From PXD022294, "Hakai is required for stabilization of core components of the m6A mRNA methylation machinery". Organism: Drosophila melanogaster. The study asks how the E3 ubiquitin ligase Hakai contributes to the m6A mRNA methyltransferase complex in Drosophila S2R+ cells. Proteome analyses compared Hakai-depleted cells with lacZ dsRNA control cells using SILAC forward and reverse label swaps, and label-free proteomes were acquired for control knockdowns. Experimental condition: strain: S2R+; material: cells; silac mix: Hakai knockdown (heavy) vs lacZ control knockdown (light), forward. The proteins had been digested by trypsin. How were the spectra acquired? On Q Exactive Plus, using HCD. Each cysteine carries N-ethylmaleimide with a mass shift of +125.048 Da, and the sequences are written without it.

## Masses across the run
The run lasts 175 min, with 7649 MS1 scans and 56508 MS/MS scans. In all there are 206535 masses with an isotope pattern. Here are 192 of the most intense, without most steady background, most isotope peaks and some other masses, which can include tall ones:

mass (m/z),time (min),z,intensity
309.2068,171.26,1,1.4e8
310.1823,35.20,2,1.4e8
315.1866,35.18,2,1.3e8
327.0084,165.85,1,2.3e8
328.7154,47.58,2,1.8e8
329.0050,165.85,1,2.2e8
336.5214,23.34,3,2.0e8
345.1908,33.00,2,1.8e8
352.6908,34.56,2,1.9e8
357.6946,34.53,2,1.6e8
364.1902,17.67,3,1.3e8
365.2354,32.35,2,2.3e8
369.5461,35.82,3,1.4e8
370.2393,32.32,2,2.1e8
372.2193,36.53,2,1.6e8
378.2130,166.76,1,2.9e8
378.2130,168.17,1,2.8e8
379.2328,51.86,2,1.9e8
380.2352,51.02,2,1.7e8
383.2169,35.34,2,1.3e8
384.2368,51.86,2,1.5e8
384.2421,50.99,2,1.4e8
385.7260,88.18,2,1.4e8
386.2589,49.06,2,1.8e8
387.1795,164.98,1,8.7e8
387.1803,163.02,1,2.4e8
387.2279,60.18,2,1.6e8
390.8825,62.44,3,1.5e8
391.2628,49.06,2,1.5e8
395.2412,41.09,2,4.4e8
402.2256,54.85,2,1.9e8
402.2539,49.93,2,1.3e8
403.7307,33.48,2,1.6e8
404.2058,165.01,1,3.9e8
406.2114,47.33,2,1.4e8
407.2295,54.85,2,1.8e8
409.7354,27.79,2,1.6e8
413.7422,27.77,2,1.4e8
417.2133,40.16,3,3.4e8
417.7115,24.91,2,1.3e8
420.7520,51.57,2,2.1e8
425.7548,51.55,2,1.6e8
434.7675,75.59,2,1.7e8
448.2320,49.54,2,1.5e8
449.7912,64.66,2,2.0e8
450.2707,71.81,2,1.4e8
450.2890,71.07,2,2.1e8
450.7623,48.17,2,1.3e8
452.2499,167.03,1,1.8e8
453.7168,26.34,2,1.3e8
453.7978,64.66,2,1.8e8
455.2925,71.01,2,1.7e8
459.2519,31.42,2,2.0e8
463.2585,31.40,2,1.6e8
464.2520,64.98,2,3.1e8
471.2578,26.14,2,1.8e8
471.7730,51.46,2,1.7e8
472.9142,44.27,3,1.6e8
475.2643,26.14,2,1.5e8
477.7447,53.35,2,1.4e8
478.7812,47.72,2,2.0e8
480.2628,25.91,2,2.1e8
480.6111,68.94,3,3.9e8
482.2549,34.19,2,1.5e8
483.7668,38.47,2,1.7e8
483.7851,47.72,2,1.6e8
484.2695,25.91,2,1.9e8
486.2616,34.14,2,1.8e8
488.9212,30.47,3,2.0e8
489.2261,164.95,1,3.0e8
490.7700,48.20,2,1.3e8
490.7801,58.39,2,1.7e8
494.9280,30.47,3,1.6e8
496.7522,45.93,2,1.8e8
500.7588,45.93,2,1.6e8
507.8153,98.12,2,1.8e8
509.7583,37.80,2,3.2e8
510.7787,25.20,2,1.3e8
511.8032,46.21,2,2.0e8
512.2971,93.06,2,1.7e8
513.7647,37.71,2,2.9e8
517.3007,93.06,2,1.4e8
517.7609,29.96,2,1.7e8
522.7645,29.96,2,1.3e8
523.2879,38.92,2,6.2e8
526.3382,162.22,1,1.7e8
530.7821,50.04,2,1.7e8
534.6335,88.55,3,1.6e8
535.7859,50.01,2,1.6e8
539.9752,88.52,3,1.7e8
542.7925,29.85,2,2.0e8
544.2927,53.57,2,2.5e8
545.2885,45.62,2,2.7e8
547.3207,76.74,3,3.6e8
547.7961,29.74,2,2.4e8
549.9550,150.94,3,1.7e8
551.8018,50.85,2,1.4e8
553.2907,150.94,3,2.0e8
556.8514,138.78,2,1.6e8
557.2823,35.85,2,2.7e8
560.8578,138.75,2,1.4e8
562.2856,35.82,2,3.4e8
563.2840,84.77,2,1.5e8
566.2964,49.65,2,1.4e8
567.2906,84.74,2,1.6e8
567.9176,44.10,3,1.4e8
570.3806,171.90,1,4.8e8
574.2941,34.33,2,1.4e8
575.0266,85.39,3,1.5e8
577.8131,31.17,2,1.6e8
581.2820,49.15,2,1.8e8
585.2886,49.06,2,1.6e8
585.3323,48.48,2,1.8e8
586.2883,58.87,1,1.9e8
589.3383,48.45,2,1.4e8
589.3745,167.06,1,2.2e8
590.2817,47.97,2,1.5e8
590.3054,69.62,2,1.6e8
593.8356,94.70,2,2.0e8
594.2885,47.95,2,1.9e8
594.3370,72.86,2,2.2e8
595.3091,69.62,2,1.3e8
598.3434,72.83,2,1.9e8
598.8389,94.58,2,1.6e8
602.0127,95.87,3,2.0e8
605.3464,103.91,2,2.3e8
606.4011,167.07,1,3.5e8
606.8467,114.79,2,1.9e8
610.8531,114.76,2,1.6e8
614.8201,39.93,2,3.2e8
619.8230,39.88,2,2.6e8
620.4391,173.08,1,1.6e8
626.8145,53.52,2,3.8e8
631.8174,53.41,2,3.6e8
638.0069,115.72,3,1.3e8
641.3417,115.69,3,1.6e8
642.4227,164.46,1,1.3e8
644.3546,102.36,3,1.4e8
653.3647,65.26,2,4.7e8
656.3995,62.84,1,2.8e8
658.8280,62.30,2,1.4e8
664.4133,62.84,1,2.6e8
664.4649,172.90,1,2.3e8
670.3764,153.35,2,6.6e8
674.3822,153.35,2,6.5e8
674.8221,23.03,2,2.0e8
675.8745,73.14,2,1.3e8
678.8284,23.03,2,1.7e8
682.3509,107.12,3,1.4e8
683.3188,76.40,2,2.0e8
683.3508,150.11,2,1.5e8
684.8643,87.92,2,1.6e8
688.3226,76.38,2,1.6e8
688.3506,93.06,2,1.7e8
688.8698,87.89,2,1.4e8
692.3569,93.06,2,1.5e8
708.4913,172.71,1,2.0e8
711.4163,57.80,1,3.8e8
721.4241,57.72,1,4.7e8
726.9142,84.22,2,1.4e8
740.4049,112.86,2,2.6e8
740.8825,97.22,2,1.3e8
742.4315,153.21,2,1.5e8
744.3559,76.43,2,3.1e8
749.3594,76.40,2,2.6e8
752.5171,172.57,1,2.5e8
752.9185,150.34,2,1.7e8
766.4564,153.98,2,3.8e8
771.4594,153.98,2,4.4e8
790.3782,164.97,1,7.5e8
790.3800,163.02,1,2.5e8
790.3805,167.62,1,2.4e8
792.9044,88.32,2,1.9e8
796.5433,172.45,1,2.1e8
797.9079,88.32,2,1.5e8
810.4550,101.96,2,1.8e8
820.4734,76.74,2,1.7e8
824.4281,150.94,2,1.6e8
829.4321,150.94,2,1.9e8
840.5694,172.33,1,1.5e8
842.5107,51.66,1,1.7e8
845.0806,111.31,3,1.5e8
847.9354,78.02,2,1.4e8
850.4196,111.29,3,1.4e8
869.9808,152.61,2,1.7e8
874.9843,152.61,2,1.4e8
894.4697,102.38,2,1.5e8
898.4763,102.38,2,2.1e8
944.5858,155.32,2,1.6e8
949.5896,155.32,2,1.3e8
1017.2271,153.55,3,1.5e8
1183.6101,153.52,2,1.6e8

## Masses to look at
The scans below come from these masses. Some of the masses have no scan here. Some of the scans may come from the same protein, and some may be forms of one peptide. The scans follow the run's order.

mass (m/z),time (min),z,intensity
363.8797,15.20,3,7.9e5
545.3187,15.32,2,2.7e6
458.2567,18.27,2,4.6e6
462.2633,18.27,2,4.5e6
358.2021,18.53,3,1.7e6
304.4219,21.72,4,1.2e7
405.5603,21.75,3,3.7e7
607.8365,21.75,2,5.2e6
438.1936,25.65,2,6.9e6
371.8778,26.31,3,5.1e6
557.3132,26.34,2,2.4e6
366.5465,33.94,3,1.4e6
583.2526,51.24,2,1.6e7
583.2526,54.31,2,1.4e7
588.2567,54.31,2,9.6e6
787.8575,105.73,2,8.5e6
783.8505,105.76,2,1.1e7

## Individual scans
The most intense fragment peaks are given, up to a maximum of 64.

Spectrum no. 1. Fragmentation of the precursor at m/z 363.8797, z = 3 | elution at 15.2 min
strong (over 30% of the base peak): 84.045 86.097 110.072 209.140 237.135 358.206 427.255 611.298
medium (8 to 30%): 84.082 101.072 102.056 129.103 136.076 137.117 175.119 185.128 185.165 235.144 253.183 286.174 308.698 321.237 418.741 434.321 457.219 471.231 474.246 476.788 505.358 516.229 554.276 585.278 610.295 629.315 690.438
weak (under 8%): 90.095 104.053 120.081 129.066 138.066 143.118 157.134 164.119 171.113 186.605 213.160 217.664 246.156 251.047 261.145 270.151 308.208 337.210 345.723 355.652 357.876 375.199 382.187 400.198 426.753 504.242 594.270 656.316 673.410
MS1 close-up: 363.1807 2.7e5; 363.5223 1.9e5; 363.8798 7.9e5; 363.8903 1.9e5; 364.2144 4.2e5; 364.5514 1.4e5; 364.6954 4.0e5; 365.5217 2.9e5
Labelled peaks:
y1+	185.128
y2+	321.237
y3+	434.321
y3++	217.664
y4+	505.358
y4++	253.183
y6+	690.438
y6++	345.723
y7++	427.255
y8++	476.788
b2+	237.135
b3+	400.198
b4+	457.219
b5+	585.278
b6+	656.316
y5-NH3++	308.698
y6-NH3+	673.410
y6-NH3++	337.210
y7-NH3++	418.741
b3-H2O+	382.187
a2+	209.140
precursor-H2O+++	357.876
precursor-NH3+++	358.206
Q-NH3 immonium	84.045
L/I immonium	86.097
Q immonium	101.072
H immonium	110.072
Y immonium	136.076
Best candidate: HVYGQALK[+8.0142]R[+10.0083], probability 0.90
Source protein: Coronin (coro, A0A0B4KEJ7)

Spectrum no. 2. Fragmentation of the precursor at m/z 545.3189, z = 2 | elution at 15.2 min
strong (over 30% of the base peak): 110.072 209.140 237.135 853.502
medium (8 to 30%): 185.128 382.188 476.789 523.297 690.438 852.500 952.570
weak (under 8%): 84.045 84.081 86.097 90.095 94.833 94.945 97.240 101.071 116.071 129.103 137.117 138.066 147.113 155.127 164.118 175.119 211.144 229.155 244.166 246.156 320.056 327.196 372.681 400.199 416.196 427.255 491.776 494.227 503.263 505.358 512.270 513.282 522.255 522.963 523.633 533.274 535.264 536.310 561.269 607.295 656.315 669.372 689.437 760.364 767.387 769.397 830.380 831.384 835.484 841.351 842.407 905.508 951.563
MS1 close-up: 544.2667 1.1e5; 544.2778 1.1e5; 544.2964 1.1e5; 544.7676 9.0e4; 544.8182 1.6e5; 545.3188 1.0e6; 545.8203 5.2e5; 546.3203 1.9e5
The same neutral mass as scan 1, at another charge and at about the same time. Shared peaks include scan 1's b2+, b3+, b6+, y1+, y4+, y6+, y7++ and y8++.
Labelled peaks:
y1+	185.128
y4+	505.358
y6+	690.438
y7+	853.502
y7++	427.255
y8+	952.570
y8++	476.789
b2+	237.135
b3+	400.199
b6+	656.315
b7+	769.397
b8+	905.508
b3-H2O+	382.188
a2+	209.140
precursor-H2O++	536.310
Q-NH3 immonium	84.045
L/I immonium	86.097
Q immonium	101.071
H immonium	110.072
Best candidate: HVYGQALK[+8.0142]R[+10.0083], probability 0.99
Source protein: Coronin (coro, A0A0B4KEJ7)

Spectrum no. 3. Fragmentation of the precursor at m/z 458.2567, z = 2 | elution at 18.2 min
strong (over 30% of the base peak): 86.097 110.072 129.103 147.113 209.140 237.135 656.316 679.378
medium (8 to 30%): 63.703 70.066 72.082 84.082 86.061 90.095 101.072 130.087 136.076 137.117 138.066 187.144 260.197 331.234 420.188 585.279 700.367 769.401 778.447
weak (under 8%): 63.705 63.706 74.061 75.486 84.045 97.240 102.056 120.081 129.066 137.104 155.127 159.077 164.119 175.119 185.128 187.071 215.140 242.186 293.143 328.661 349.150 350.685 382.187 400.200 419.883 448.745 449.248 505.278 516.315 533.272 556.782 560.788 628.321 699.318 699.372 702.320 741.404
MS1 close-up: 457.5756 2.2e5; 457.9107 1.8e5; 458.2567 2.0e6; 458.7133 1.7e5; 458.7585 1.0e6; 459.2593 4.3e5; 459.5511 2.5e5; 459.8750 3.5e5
Compared with scan 1, the neutral mass is about 174.12 Da lighter. Recurring here: that scan's b2+, b3+, b5+ and b6+. Moved by the same mass: scan 1's y2+ to 147.113 (y1+ here), y3+ to 260.197 (y2+ here), y4+ to 331.234 (y3+ here), y6+ to 516.315 (y5+ here).
Labelled peaks:
y1+	147.113
y2+	260.197
y3+	331.234
y5+	516.315
y6+	679.378
y7+	778.447
b2+	237.135
b3+	400.200
b5+	585.279
b5++	293.143
b6+	656.316
b6++	328.661
b7+	769.401
y1-H2O+	129.103
y1-NH3+	130.087
y2-H2O+	242.186
b3-H2O+	382.187
a2+	209.140
a6+	628.321
a7+	741.404
precursor-H2O++	449.248
internal AL	185.128
internal YGQ	349.150
internal YGQA	420.188
V immonium	72.082
Q-NH3 immonium	84.045
K-NH3 immonium	84.082
L/I immonium	86.097
Q immonium	101.072
H immonium	110.072
Y immonium	136.076
Best candidate: HVYGQALK, probability 0.99
Source protein: Coronin (coro, A0A0B4KEJ7)

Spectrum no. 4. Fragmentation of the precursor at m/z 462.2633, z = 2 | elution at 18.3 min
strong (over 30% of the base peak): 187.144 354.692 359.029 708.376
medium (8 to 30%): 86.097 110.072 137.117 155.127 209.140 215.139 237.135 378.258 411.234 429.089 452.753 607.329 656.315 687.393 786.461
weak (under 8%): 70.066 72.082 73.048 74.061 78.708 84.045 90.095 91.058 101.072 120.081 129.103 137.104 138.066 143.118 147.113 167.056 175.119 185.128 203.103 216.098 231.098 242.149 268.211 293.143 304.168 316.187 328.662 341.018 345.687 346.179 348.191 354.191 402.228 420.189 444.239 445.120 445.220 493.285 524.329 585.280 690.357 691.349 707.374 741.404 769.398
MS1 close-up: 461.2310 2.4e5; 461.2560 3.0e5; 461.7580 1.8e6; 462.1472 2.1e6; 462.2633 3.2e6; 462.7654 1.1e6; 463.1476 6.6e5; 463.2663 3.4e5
Compared with scan 3, the neutral mass is about 8.01 Da heavier. Shared peaks include that scan's b2+, b5+, b5++, b6+, b6++ and b7+. Moved by the same mass: that scan's y1+ to 155.127, y2+ to 268.211, y5+ to 524.329, y6+ to 687.393, y7+ to 786.461.
Labelled peaks:
y1+	155.127
y2+	268.211
y5+	524.329
y6+	687.393
y7+	786.461
b2+	237.135
b5+	585.280
b5++	293.143
b6+	656.315
b6++	328.662
b7+	769.398
y1-H2O+	137.117
a2+	209.140
a7+	741.404
internal YGQA	420.189
V immonium	72.082
Q-NH3 immonium	84.045
L/I immonium	86.097
Q immonium	101.072
H immonium	110.072
Best candidate: HVYGQALK[+8.0142], probability 0.99
Source protein: Coronin (coro, A0A0B4KEJ7)

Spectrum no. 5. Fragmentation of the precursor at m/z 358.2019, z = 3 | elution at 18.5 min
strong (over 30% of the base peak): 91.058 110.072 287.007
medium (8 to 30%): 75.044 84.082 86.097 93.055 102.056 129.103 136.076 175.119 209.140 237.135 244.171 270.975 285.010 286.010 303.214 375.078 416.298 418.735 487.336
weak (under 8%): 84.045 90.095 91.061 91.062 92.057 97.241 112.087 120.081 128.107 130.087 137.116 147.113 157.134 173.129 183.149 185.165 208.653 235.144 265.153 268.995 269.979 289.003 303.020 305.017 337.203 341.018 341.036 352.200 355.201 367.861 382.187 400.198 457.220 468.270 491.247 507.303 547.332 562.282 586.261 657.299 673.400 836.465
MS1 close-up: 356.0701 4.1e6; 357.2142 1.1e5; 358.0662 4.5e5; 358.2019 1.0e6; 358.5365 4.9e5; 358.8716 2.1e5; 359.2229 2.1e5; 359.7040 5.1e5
Compared with scan 3, the neutral mass is about 157.09 Da heavier. Shared peaks include scan 3's b2+ and b3+. Moved by the same mass: that scan's y5+ to 673.400 (y6+ here), y6+ to 836.465 (y7+ here).
Labelled peaks:
y1+	175.119
y2+	303.214
y3+	416.298
y3++	208.653
y4+	487.336
y4++	244.171
y6+	673.400
y6++	337.203
y7+	836.465
y7++	418.735
y8++	468.270
b2+	237.135
b3+	400.198
b4+	457.220
b5+	586.261
b6+	657.299
b3-H2O+	382.187
a2+	209.140
precursor-H2O+++	352.200
K-NH3 immonium	84.082
L/I immonium	86.097
H immonium	110.072
R-NH3 immonium	112.087
Y immonium	136.076
Best candidate: HVYGQ[+0.9840]ALKR, probability 0.99
Source protein: Coronin (coro, A0A0B4KEJ7)

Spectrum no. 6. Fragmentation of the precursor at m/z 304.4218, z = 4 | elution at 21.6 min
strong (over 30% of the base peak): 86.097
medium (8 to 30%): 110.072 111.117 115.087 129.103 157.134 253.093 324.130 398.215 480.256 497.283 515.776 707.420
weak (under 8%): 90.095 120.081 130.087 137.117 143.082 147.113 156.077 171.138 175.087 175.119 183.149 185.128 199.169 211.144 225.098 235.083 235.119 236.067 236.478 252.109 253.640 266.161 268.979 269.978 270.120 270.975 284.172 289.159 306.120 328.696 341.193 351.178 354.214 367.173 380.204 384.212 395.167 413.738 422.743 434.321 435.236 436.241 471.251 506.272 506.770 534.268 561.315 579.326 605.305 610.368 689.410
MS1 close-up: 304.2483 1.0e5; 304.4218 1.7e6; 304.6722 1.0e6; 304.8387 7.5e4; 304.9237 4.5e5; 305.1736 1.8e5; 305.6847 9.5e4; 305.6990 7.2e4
Labelled peaks:
y1+	147.113
y2+	284.172
y3+	341.193
y4+	398.215
y5+	497.283
y6+	610.368
y7+	707.420
y7++	354.214
y7+++	236.478
y8++	422.743
y9++	480.256
y10++	515.776
b2+	185.128
b6+	605.305
y1-H2O+	129.103
y1-NH3+	130.087
y2-H2O+	266.161
y4-H2O+	380.204
y9-H2O++	471.251
y10-H2O++	506.770
a2+	157.134
internal AA-CO	115.087
internal AA	143.082
internal PL-CO	183.149
internal PL	211.144
internal DH-CO	225.098
internal HP	235.119
internal GGH	252.109
internal DH	253.093
internal ADH	324.130
internal VGGH	351.178
internal AADH	395.167
internal PLVGGH	561.315
L/I immonium	86.097
H immonium	110.072
Best candidate: IAADHPLVGGHK, probability 0.99
Source protein: Coronin (coro, A0A0B4KEJ7)

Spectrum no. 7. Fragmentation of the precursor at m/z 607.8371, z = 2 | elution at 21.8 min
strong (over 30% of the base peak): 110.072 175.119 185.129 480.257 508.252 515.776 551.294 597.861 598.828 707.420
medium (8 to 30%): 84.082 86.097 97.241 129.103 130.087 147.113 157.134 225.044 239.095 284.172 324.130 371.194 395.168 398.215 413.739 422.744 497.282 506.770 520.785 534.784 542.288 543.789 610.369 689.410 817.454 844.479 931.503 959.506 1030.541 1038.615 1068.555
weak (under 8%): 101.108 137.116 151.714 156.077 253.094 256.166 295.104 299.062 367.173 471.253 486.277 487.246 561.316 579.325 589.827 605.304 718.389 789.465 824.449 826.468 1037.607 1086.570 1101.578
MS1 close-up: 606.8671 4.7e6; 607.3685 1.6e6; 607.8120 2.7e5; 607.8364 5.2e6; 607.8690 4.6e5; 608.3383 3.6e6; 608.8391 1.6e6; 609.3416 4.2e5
The same neutral mass as scan 6, at another charge and at about the same time. Recurring here: that scan's y2+, y4+, y5+, y6+, y7+, y8++, y9++ and y10++.
Labelled peaks:
y1+	147.113
y2+	284.172
y4+	398.215
y5+	497.282
y6+	610.369
y7+	707.420
y8+	844.479
y8++	422.744
y9+	959.506
y9++	480.257
y10+	1030.541
y10++	515.776
y11+	1101.578
y11++	551.294
b2+	185.129
b3+	256.166
b4+	371.194
b5+	508.252
b6+	605.304
b7+	718.389
b8+	817.454
b10+	931.503
b11+	1068.555
b11++	534.784
y1-H2O+	129.103
y1-NH3+	130.087
y9-H2O++	471.253
y10-H2O++	506.770
y11-H2O++	542.288
a2+	157.134
a8+	789.465
precursor-H2O++	598.828
internal DH	253.094
internal ADH	324.130
internal AADH	395.168
internal PLVGGH	561.316
K-NH3 immonium	84.082
L/I immonium	86.097
K immonium	101.108
H immonium	110.072
Best candidate: IAADHPLVGGHK, probability 0.99
Source protein: Coronin (coro, A0A0B4KEJ7)

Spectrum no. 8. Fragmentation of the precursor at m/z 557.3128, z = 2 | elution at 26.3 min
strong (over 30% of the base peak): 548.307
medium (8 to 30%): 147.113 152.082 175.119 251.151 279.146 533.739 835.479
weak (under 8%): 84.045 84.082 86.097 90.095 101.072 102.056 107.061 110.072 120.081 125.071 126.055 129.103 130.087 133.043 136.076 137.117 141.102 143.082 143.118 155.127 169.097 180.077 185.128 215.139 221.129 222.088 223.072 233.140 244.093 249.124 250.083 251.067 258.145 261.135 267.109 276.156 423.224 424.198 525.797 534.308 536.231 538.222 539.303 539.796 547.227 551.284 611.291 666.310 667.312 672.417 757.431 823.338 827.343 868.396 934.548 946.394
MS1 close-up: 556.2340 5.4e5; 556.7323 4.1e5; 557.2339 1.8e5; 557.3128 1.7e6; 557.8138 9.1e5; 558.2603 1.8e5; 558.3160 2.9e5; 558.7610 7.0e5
Labelled peaks:
y1+	175.119
y6+	672.417
y7+	835.479
y8+	934.548
b1+	180.077
b2+	279.146
b2-H2O+	261.135
b3-H2O+	424.198
a1+	152.082
a2+	251.151
precursor-H2O++	548.307
internal AL	185.128
Q-NH3 immonium	84.045
K-NH3 immonium	84.082
L/I immonium	86.097
Q immonium	101.072
H immonium	110.072
Y immonium	136.076
Best candidate: [+42.0106]-HVYGQALKR, probability 0.85; else anything else, probability 0.15
Source protein: Coronin (coro, A0A0B4KEJ7)

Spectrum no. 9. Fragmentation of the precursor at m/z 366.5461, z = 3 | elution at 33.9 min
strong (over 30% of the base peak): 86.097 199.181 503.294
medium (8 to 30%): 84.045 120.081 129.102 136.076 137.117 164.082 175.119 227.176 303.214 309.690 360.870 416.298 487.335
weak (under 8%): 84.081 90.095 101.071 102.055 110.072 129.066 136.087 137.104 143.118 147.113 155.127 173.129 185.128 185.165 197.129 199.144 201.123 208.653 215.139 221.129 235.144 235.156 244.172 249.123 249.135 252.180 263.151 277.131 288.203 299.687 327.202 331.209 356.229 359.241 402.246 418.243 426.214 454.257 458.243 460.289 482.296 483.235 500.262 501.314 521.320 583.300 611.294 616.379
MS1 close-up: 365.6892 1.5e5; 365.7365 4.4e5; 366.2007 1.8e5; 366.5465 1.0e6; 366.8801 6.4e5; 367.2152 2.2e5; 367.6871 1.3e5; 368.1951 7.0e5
Compared with scan 8, this peptide measures about 15.99 Da lighter. The peaks in common include that scan's y1+. Moved by the same mass: scan 8's b1+ to 164.082, b2+ to 263.151.
Labelled peaks:
y1+	175.119
y2+	303.214
y3+	416.298
y3++	208.653
y4+	487.335
y4++	244.172
y7++	418.243
b1+	164.082
b2+	263.151
b3+	426.214
b4+	483.235
b5+	611.294
y5-NH3++	299.687
a1+	136.087
a2+	235.156
a5+	583.300
precursor-NH3+++	360.870
internal AL	185.128
Q-NH3 immonium	84.045
K-NH3 immonium	84.081
L/I immonium	86.097
Q immonium	101.071
H immonium	110.072
Y immonium	136.076
Best candidate: [+26.0157]-HVYGQALKR, probability 0.85; else anything else, probability 0.15
Source protein: Coronin (coro, A0A0B4KEJ7)

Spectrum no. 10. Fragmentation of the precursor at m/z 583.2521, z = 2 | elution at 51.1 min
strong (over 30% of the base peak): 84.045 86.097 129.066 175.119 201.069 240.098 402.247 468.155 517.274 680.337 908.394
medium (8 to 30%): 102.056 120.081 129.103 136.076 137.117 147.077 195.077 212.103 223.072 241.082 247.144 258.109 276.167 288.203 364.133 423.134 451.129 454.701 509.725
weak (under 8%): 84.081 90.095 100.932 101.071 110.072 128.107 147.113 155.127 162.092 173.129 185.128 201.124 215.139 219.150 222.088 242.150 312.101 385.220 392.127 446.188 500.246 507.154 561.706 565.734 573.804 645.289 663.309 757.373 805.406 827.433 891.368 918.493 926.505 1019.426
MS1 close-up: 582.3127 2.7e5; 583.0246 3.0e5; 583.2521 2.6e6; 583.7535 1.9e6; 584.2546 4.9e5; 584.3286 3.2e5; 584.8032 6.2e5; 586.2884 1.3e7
Labelled peaks:
y1+	175.119
y2+	288.203
y3+	402.247
y4+	517.274
y5+	680.337
y6+	908.394
y6++	454.701
b2+	258.109
y3-NH3+	385.220
y4-NH3+	500.246
y5-NH3+	663.309
y6-NH3+	891.368
y6-NH3++	446.188
y7-NH3+	1019.426
y7-H2O++	509.725
b2-H2O+	240.098
b2-NH3+	241.082
b3-H2O+	468.155
a1+	102.056
internal CY-CO	364.133
internal CY	392.127
internal CYD	507.154
E-H2O immonium	84.045
L/I immonium	86.097
Q immonium	101.071
Y immonium	136.076
Best candidate: EQCYDNIR, probability 0.99
Source protein: Coronin (coro, A0A0B4KEJ7)

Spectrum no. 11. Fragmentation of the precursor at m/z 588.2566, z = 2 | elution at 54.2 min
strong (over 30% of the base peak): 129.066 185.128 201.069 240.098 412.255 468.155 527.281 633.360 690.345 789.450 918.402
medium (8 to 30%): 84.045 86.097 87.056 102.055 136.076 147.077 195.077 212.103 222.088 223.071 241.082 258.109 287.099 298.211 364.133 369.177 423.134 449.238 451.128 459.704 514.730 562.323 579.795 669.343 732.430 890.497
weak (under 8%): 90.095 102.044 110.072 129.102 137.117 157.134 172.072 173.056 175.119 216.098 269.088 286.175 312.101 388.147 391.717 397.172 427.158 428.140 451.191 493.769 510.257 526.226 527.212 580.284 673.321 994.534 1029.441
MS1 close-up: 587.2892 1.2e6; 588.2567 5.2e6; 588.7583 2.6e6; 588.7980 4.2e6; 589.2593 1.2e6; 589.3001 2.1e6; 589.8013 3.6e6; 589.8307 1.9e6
Relative to scan 10, this peptide measures about 10.01 Da heavier. The peaks in common include that scan's b2+. Moved by the same mass: that scan's y1+ to 185.128, y2+ to 298.211, y3+ to 412.255, y4+ to 527.281, y5+ to 690.345.
Labelled peaks:
y1+	185.128
y2+	298.211
y3+	412.255
y4+	527.281
y5+	690.345
y6+	918.402
y6++	459.704
b2+	258.109
y4-NH3+	510.257
y5-NH3+	673.321
y6-NH3++	451.191
y7-NH3+	1029.441
y7-H2O++	514.730
b2-H2O+	240.098
b2-NH3+	241.082
b3-H2O+	468.155
a1+	102.055
E-H2O immonium	84.045
L/I immonium	86.097
N immonium	87.056
Y immonium	136.076
Best candidate: EQCYDNIR[+10.0083], probability 0.99
Source protein: Coronin (coro, A0A0B4KEJ7)

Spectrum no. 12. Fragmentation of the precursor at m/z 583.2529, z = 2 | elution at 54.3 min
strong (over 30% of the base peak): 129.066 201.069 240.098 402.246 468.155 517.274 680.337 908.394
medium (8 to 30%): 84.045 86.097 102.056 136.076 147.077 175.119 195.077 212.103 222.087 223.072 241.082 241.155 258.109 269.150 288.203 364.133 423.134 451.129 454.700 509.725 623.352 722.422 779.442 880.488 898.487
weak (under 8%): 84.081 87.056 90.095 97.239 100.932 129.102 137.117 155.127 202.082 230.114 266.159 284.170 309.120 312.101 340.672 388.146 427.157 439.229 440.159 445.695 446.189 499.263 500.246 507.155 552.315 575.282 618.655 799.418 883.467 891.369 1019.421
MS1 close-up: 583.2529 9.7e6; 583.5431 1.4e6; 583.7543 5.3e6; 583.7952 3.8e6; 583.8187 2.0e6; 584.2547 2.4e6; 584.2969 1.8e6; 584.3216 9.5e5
Same precursor as scan 10, but 3 min later. The peaks in common include scan 10's b2+, y1+, y2+, y3+, y4+, y5+, y6+ and y6++.
Labelled peaks:
y1+	175.119
y2+	288.203
y3+	402.246
y4+	517.274
y5+	680.337
y5++	340.672
y6+	908.394
y6++	454.700
b2+	258.109
y4-H2O+	499.263
y4-NH3+	500.246
y6-NH3+	891.369
y6-H2O++	445.695
y6-NH3++	446.189
y7-NH3+	1019.421
y7-H2O++	509.725
b2-H2O+	240.098
b2-NH3+	241.082
b3-H2O+	468.155
a1+	102.056
a2+	230.114
internal CYD	507.155
E-H2O immonium	84.045
L/I immonium	86.097
N immonium	87.056
Y immonium	136.076
Best candidate: EQCYDNIR, probability 0.99
Source protein: Coronin (coro, A0A0B4KEJ7)
Probably mixed in: DGNTGVALYTR (2+, m/z 583.80): b4+ 388.146, y3+ 439.229, y4+ 552.315, y5+ 623.352, y6+ 722.422, y7+ 779.442, y8+ 880.488

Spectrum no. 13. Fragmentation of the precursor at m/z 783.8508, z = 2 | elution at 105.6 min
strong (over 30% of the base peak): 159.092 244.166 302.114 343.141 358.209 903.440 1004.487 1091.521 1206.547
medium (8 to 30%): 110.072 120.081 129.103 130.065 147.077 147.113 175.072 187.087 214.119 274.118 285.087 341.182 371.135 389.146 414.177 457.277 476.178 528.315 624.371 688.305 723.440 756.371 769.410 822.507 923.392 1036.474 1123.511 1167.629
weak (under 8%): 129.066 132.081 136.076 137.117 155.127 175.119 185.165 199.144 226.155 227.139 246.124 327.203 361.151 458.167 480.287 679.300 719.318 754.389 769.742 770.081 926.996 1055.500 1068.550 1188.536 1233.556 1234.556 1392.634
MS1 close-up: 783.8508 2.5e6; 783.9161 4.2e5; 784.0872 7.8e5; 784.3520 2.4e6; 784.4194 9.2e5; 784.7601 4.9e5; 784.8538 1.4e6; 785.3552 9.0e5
Labelled peaks:
y1+	147.113
y2+	244.166
y3+	358.209
y4+	457.277
y5+	528.315
y6+	756.371
y7+	903.440
y8+	1004.487
y9+	1091.521
y10+	1206.547
y11+	1392.634
b2+	175.072
b3+	361.151
b4+	476.178
y1-H2O+	129.103
y2-H2O+	226.155
y2-NH3+	227.139
y3-NH3+	341.182
y10-H2O+	1188.536
y11-NH3++	688.305
b3-H2O+	343.141
b4-H2O+	458.167
a2+	147.077
internal VN	214.119
internal SW-CO	246.124
internal SW	274.118
internal WD	302.114
internal SWD-H2O	371.135
internal SWD	389.146
F immonium	120.081
W immonium	159.092
Best candidate: SSWDSTFCAVNPK, probability 0.99
Source protein: Coronin (coro, A0A0B4KEJ7)

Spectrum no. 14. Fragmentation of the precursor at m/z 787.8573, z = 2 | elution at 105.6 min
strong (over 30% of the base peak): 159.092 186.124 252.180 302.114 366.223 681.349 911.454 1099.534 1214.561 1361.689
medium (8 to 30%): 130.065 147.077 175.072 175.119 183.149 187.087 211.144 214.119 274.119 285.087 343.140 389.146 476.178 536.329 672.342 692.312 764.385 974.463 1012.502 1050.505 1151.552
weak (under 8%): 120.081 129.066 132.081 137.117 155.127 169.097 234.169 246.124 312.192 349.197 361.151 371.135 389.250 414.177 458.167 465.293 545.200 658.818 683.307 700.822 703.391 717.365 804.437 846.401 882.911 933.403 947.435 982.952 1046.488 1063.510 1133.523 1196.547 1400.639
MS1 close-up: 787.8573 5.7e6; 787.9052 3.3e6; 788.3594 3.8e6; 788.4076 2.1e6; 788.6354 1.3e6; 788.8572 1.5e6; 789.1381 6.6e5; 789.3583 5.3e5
Relative to scan 13, this peptide measures about 8.01 Da heavier. The peaks in common include that scan's b2+, b3+ and b4+. Moved by the same mass: scan 13's y1+ to 155.127, y2+ to 252.180, y3+ to 366.223, y4+ to 465.293, y5+ to 536.329.
Labelled peaks:
y1+	155.127
y2+	252.180
y3+	366.223
y4+	465.293
y5+	536.329
y6+	764.385
y7+	911.454
y8+	1012.502
y9+	1099.534
y10+	1214.561
y11+	1400.639
y11++	700.822
b2+	175.072
b3+	361.151
b4+	476.178
y1-H2O+	137.117
y2-H2O+	234.169
y3-NH3+	349.197
y10-H2O+	1196.547
y11-NH3++	692.312
b3-H2O+	343.140
b4-H2O+	458.167
b5-H2O+	545.200
a2+	147.077
internal VN-CO	186.124
internal VN	214.119
internal SW-CO	246.124
internal SW	274.119
internal WD	302.114
internal SWD-H2O	371.135
internal SWD	389.146
F immonium	120.081
W immonium	159.092
Best candidate: SSWDSTFCAVNPK[+8.0142], probability 0.99
Source protein: Coronin (coro, A0A0B4KEJ7)

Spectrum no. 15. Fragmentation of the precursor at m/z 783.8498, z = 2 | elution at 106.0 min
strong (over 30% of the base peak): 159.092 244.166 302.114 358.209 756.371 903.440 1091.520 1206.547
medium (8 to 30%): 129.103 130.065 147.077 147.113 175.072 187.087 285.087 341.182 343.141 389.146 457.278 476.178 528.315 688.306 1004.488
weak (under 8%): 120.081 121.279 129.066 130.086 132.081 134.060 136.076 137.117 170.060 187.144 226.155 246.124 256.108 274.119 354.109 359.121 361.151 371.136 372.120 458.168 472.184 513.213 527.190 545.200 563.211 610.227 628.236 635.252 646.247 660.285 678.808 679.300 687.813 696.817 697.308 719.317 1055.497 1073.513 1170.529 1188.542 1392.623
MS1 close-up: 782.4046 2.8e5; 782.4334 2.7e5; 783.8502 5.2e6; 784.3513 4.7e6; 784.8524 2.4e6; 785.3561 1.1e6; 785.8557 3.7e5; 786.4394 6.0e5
The same precursor as scan 13 and at about the same time. The peaks in common include scan 13's y4+, y5+, y6+, y7+, y8+, y9+, y10+ and y11+.
Labelled peaks:
y1+	147.113
y2+	244.166
y3+	358.209
y4+	457.278
y5+	528.315
y6+	756.371
y7+	903.440
y8+	1004.488
y9+	1091.520
y10+	1206.547
y11+	1392.623
y11++	696.817
b2+	175.072
b3+	361.151
b4+	476.178
b5+	563.211
y1-H2O+	129.103
y1-NH3+	130.086
y2-H2O+	226.155
y3-NH3+	341.182
y9-H2O+	1073.513
y10-H2O+	1188.542
y11-H2O++	687.813
y11-NH3++	688.306
b3-H2O+	343.141
b4-H2O+	458.168
b5-H2O+	545.200
b6-H2O+	646.247
a2+	147.077
internal SW-CO	246.124
internal SW-H2O	256.108
internal SW	274.119
internal WD	302.114
internal SWD-H2O	371.136
internal SWD	389.146
internal CAVN	513.213
F immonium	120.081
W immonium	159.092
Best candidate: SSWDSTFCAVNPK, probability 0.99
Source protein: Coronin (coro, A0A0B4KEJ7)

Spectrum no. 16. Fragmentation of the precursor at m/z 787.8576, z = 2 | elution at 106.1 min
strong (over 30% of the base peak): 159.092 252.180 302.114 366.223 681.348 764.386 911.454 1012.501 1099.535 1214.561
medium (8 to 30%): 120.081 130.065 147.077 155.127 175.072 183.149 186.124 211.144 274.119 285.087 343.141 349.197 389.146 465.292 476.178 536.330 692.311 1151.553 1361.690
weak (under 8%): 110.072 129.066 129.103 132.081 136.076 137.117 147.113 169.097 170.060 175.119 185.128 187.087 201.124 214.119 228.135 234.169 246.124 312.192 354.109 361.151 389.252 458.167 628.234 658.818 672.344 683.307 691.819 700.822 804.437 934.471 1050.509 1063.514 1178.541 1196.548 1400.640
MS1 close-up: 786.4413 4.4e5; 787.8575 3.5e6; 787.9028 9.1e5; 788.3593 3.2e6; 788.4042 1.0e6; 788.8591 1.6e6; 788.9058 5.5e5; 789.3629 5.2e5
The same precursor as scan 14 and at about the same time. Recurring here: scan 14's y5+, y6+, y7+, y8+, y9+, y10+, y11+ and y11++.
Labelled peaks:
y1+	155.127
y2+	252.180
y3+	366.223
y4+	465.292
y5+	536.330
y6+	764.386
y7+	911.454
y8+	1012.501
y9+	1099.535
y10+	1214.561
y11+	1400.640
y11++	700.822
b2+	175.072
b3+	361.151
b4+	476.178
y1-H2O+	137.117
y2-H2O+	234.169
y3-NH3+	349.197
y10-H2O+	1196.548
y11-H2O++	691.819
y11-NH3++	692.311
b3-H2O+	343.141
b4-H2O+	458.167
a2+	147.077
internal VN-CO	186.124
internal VN	214.119
internal SW-CO	246.124
internal SW	274.119
internal WD	302.114
internal SWD	389.146
F immonium	120.081
W immonium	159.092
Best candidate: SSWDSTFCAVNPK[+8.0142], probability 0.99
Source protein: Coronin (coro, A0A0B4KEJ7)

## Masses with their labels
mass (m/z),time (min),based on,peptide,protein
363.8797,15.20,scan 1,HVYGQALK[+8.0142]R[+10.0083],coro
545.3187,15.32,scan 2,HVYGQALK[+8.0142]R[+10.0083],coro
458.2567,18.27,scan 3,HVYGQALK,coro
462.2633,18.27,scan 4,HVYGQALK[+8.0142],coro
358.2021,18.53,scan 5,HVYGQ[+0.9840]ALKR,coro
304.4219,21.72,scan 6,IAADHPLVGGHK,coro
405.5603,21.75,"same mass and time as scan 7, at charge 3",IAADHPLVGGHK,coro
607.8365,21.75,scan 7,IAADHPLVGGHK,coro
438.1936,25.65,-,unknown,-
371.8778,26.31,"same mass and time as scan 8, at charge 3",[+42.0106]-HVYGQALKR,coro
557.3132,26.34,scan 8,[+42.0106]-HVYGQALKR,coro
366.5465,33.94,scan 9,[+26.0157]-HVYGQALKR,coro
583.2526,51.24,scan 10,EQCYDNIR,coro
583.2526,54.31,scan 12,EQCYDNIR,coro
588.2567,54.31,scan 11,EQCYDNIR[+10.0083],coro
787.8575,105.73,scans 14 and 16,SSWDSTFCAVNPK[+8.0142],coro
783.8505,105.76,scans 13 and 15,SSWDSTFCAVNPK,coro

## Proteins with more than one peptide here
- Scans 1, 2, 3, 4, 5, 6, 7, 8, 9, 10, 11, 12, 13, 14, 15 and 16: 5 peptides of Coronin (coro, A0A0B4KEJ7). These scans cover residues 13-29, 33-45 and 70-81 of its 535 residues.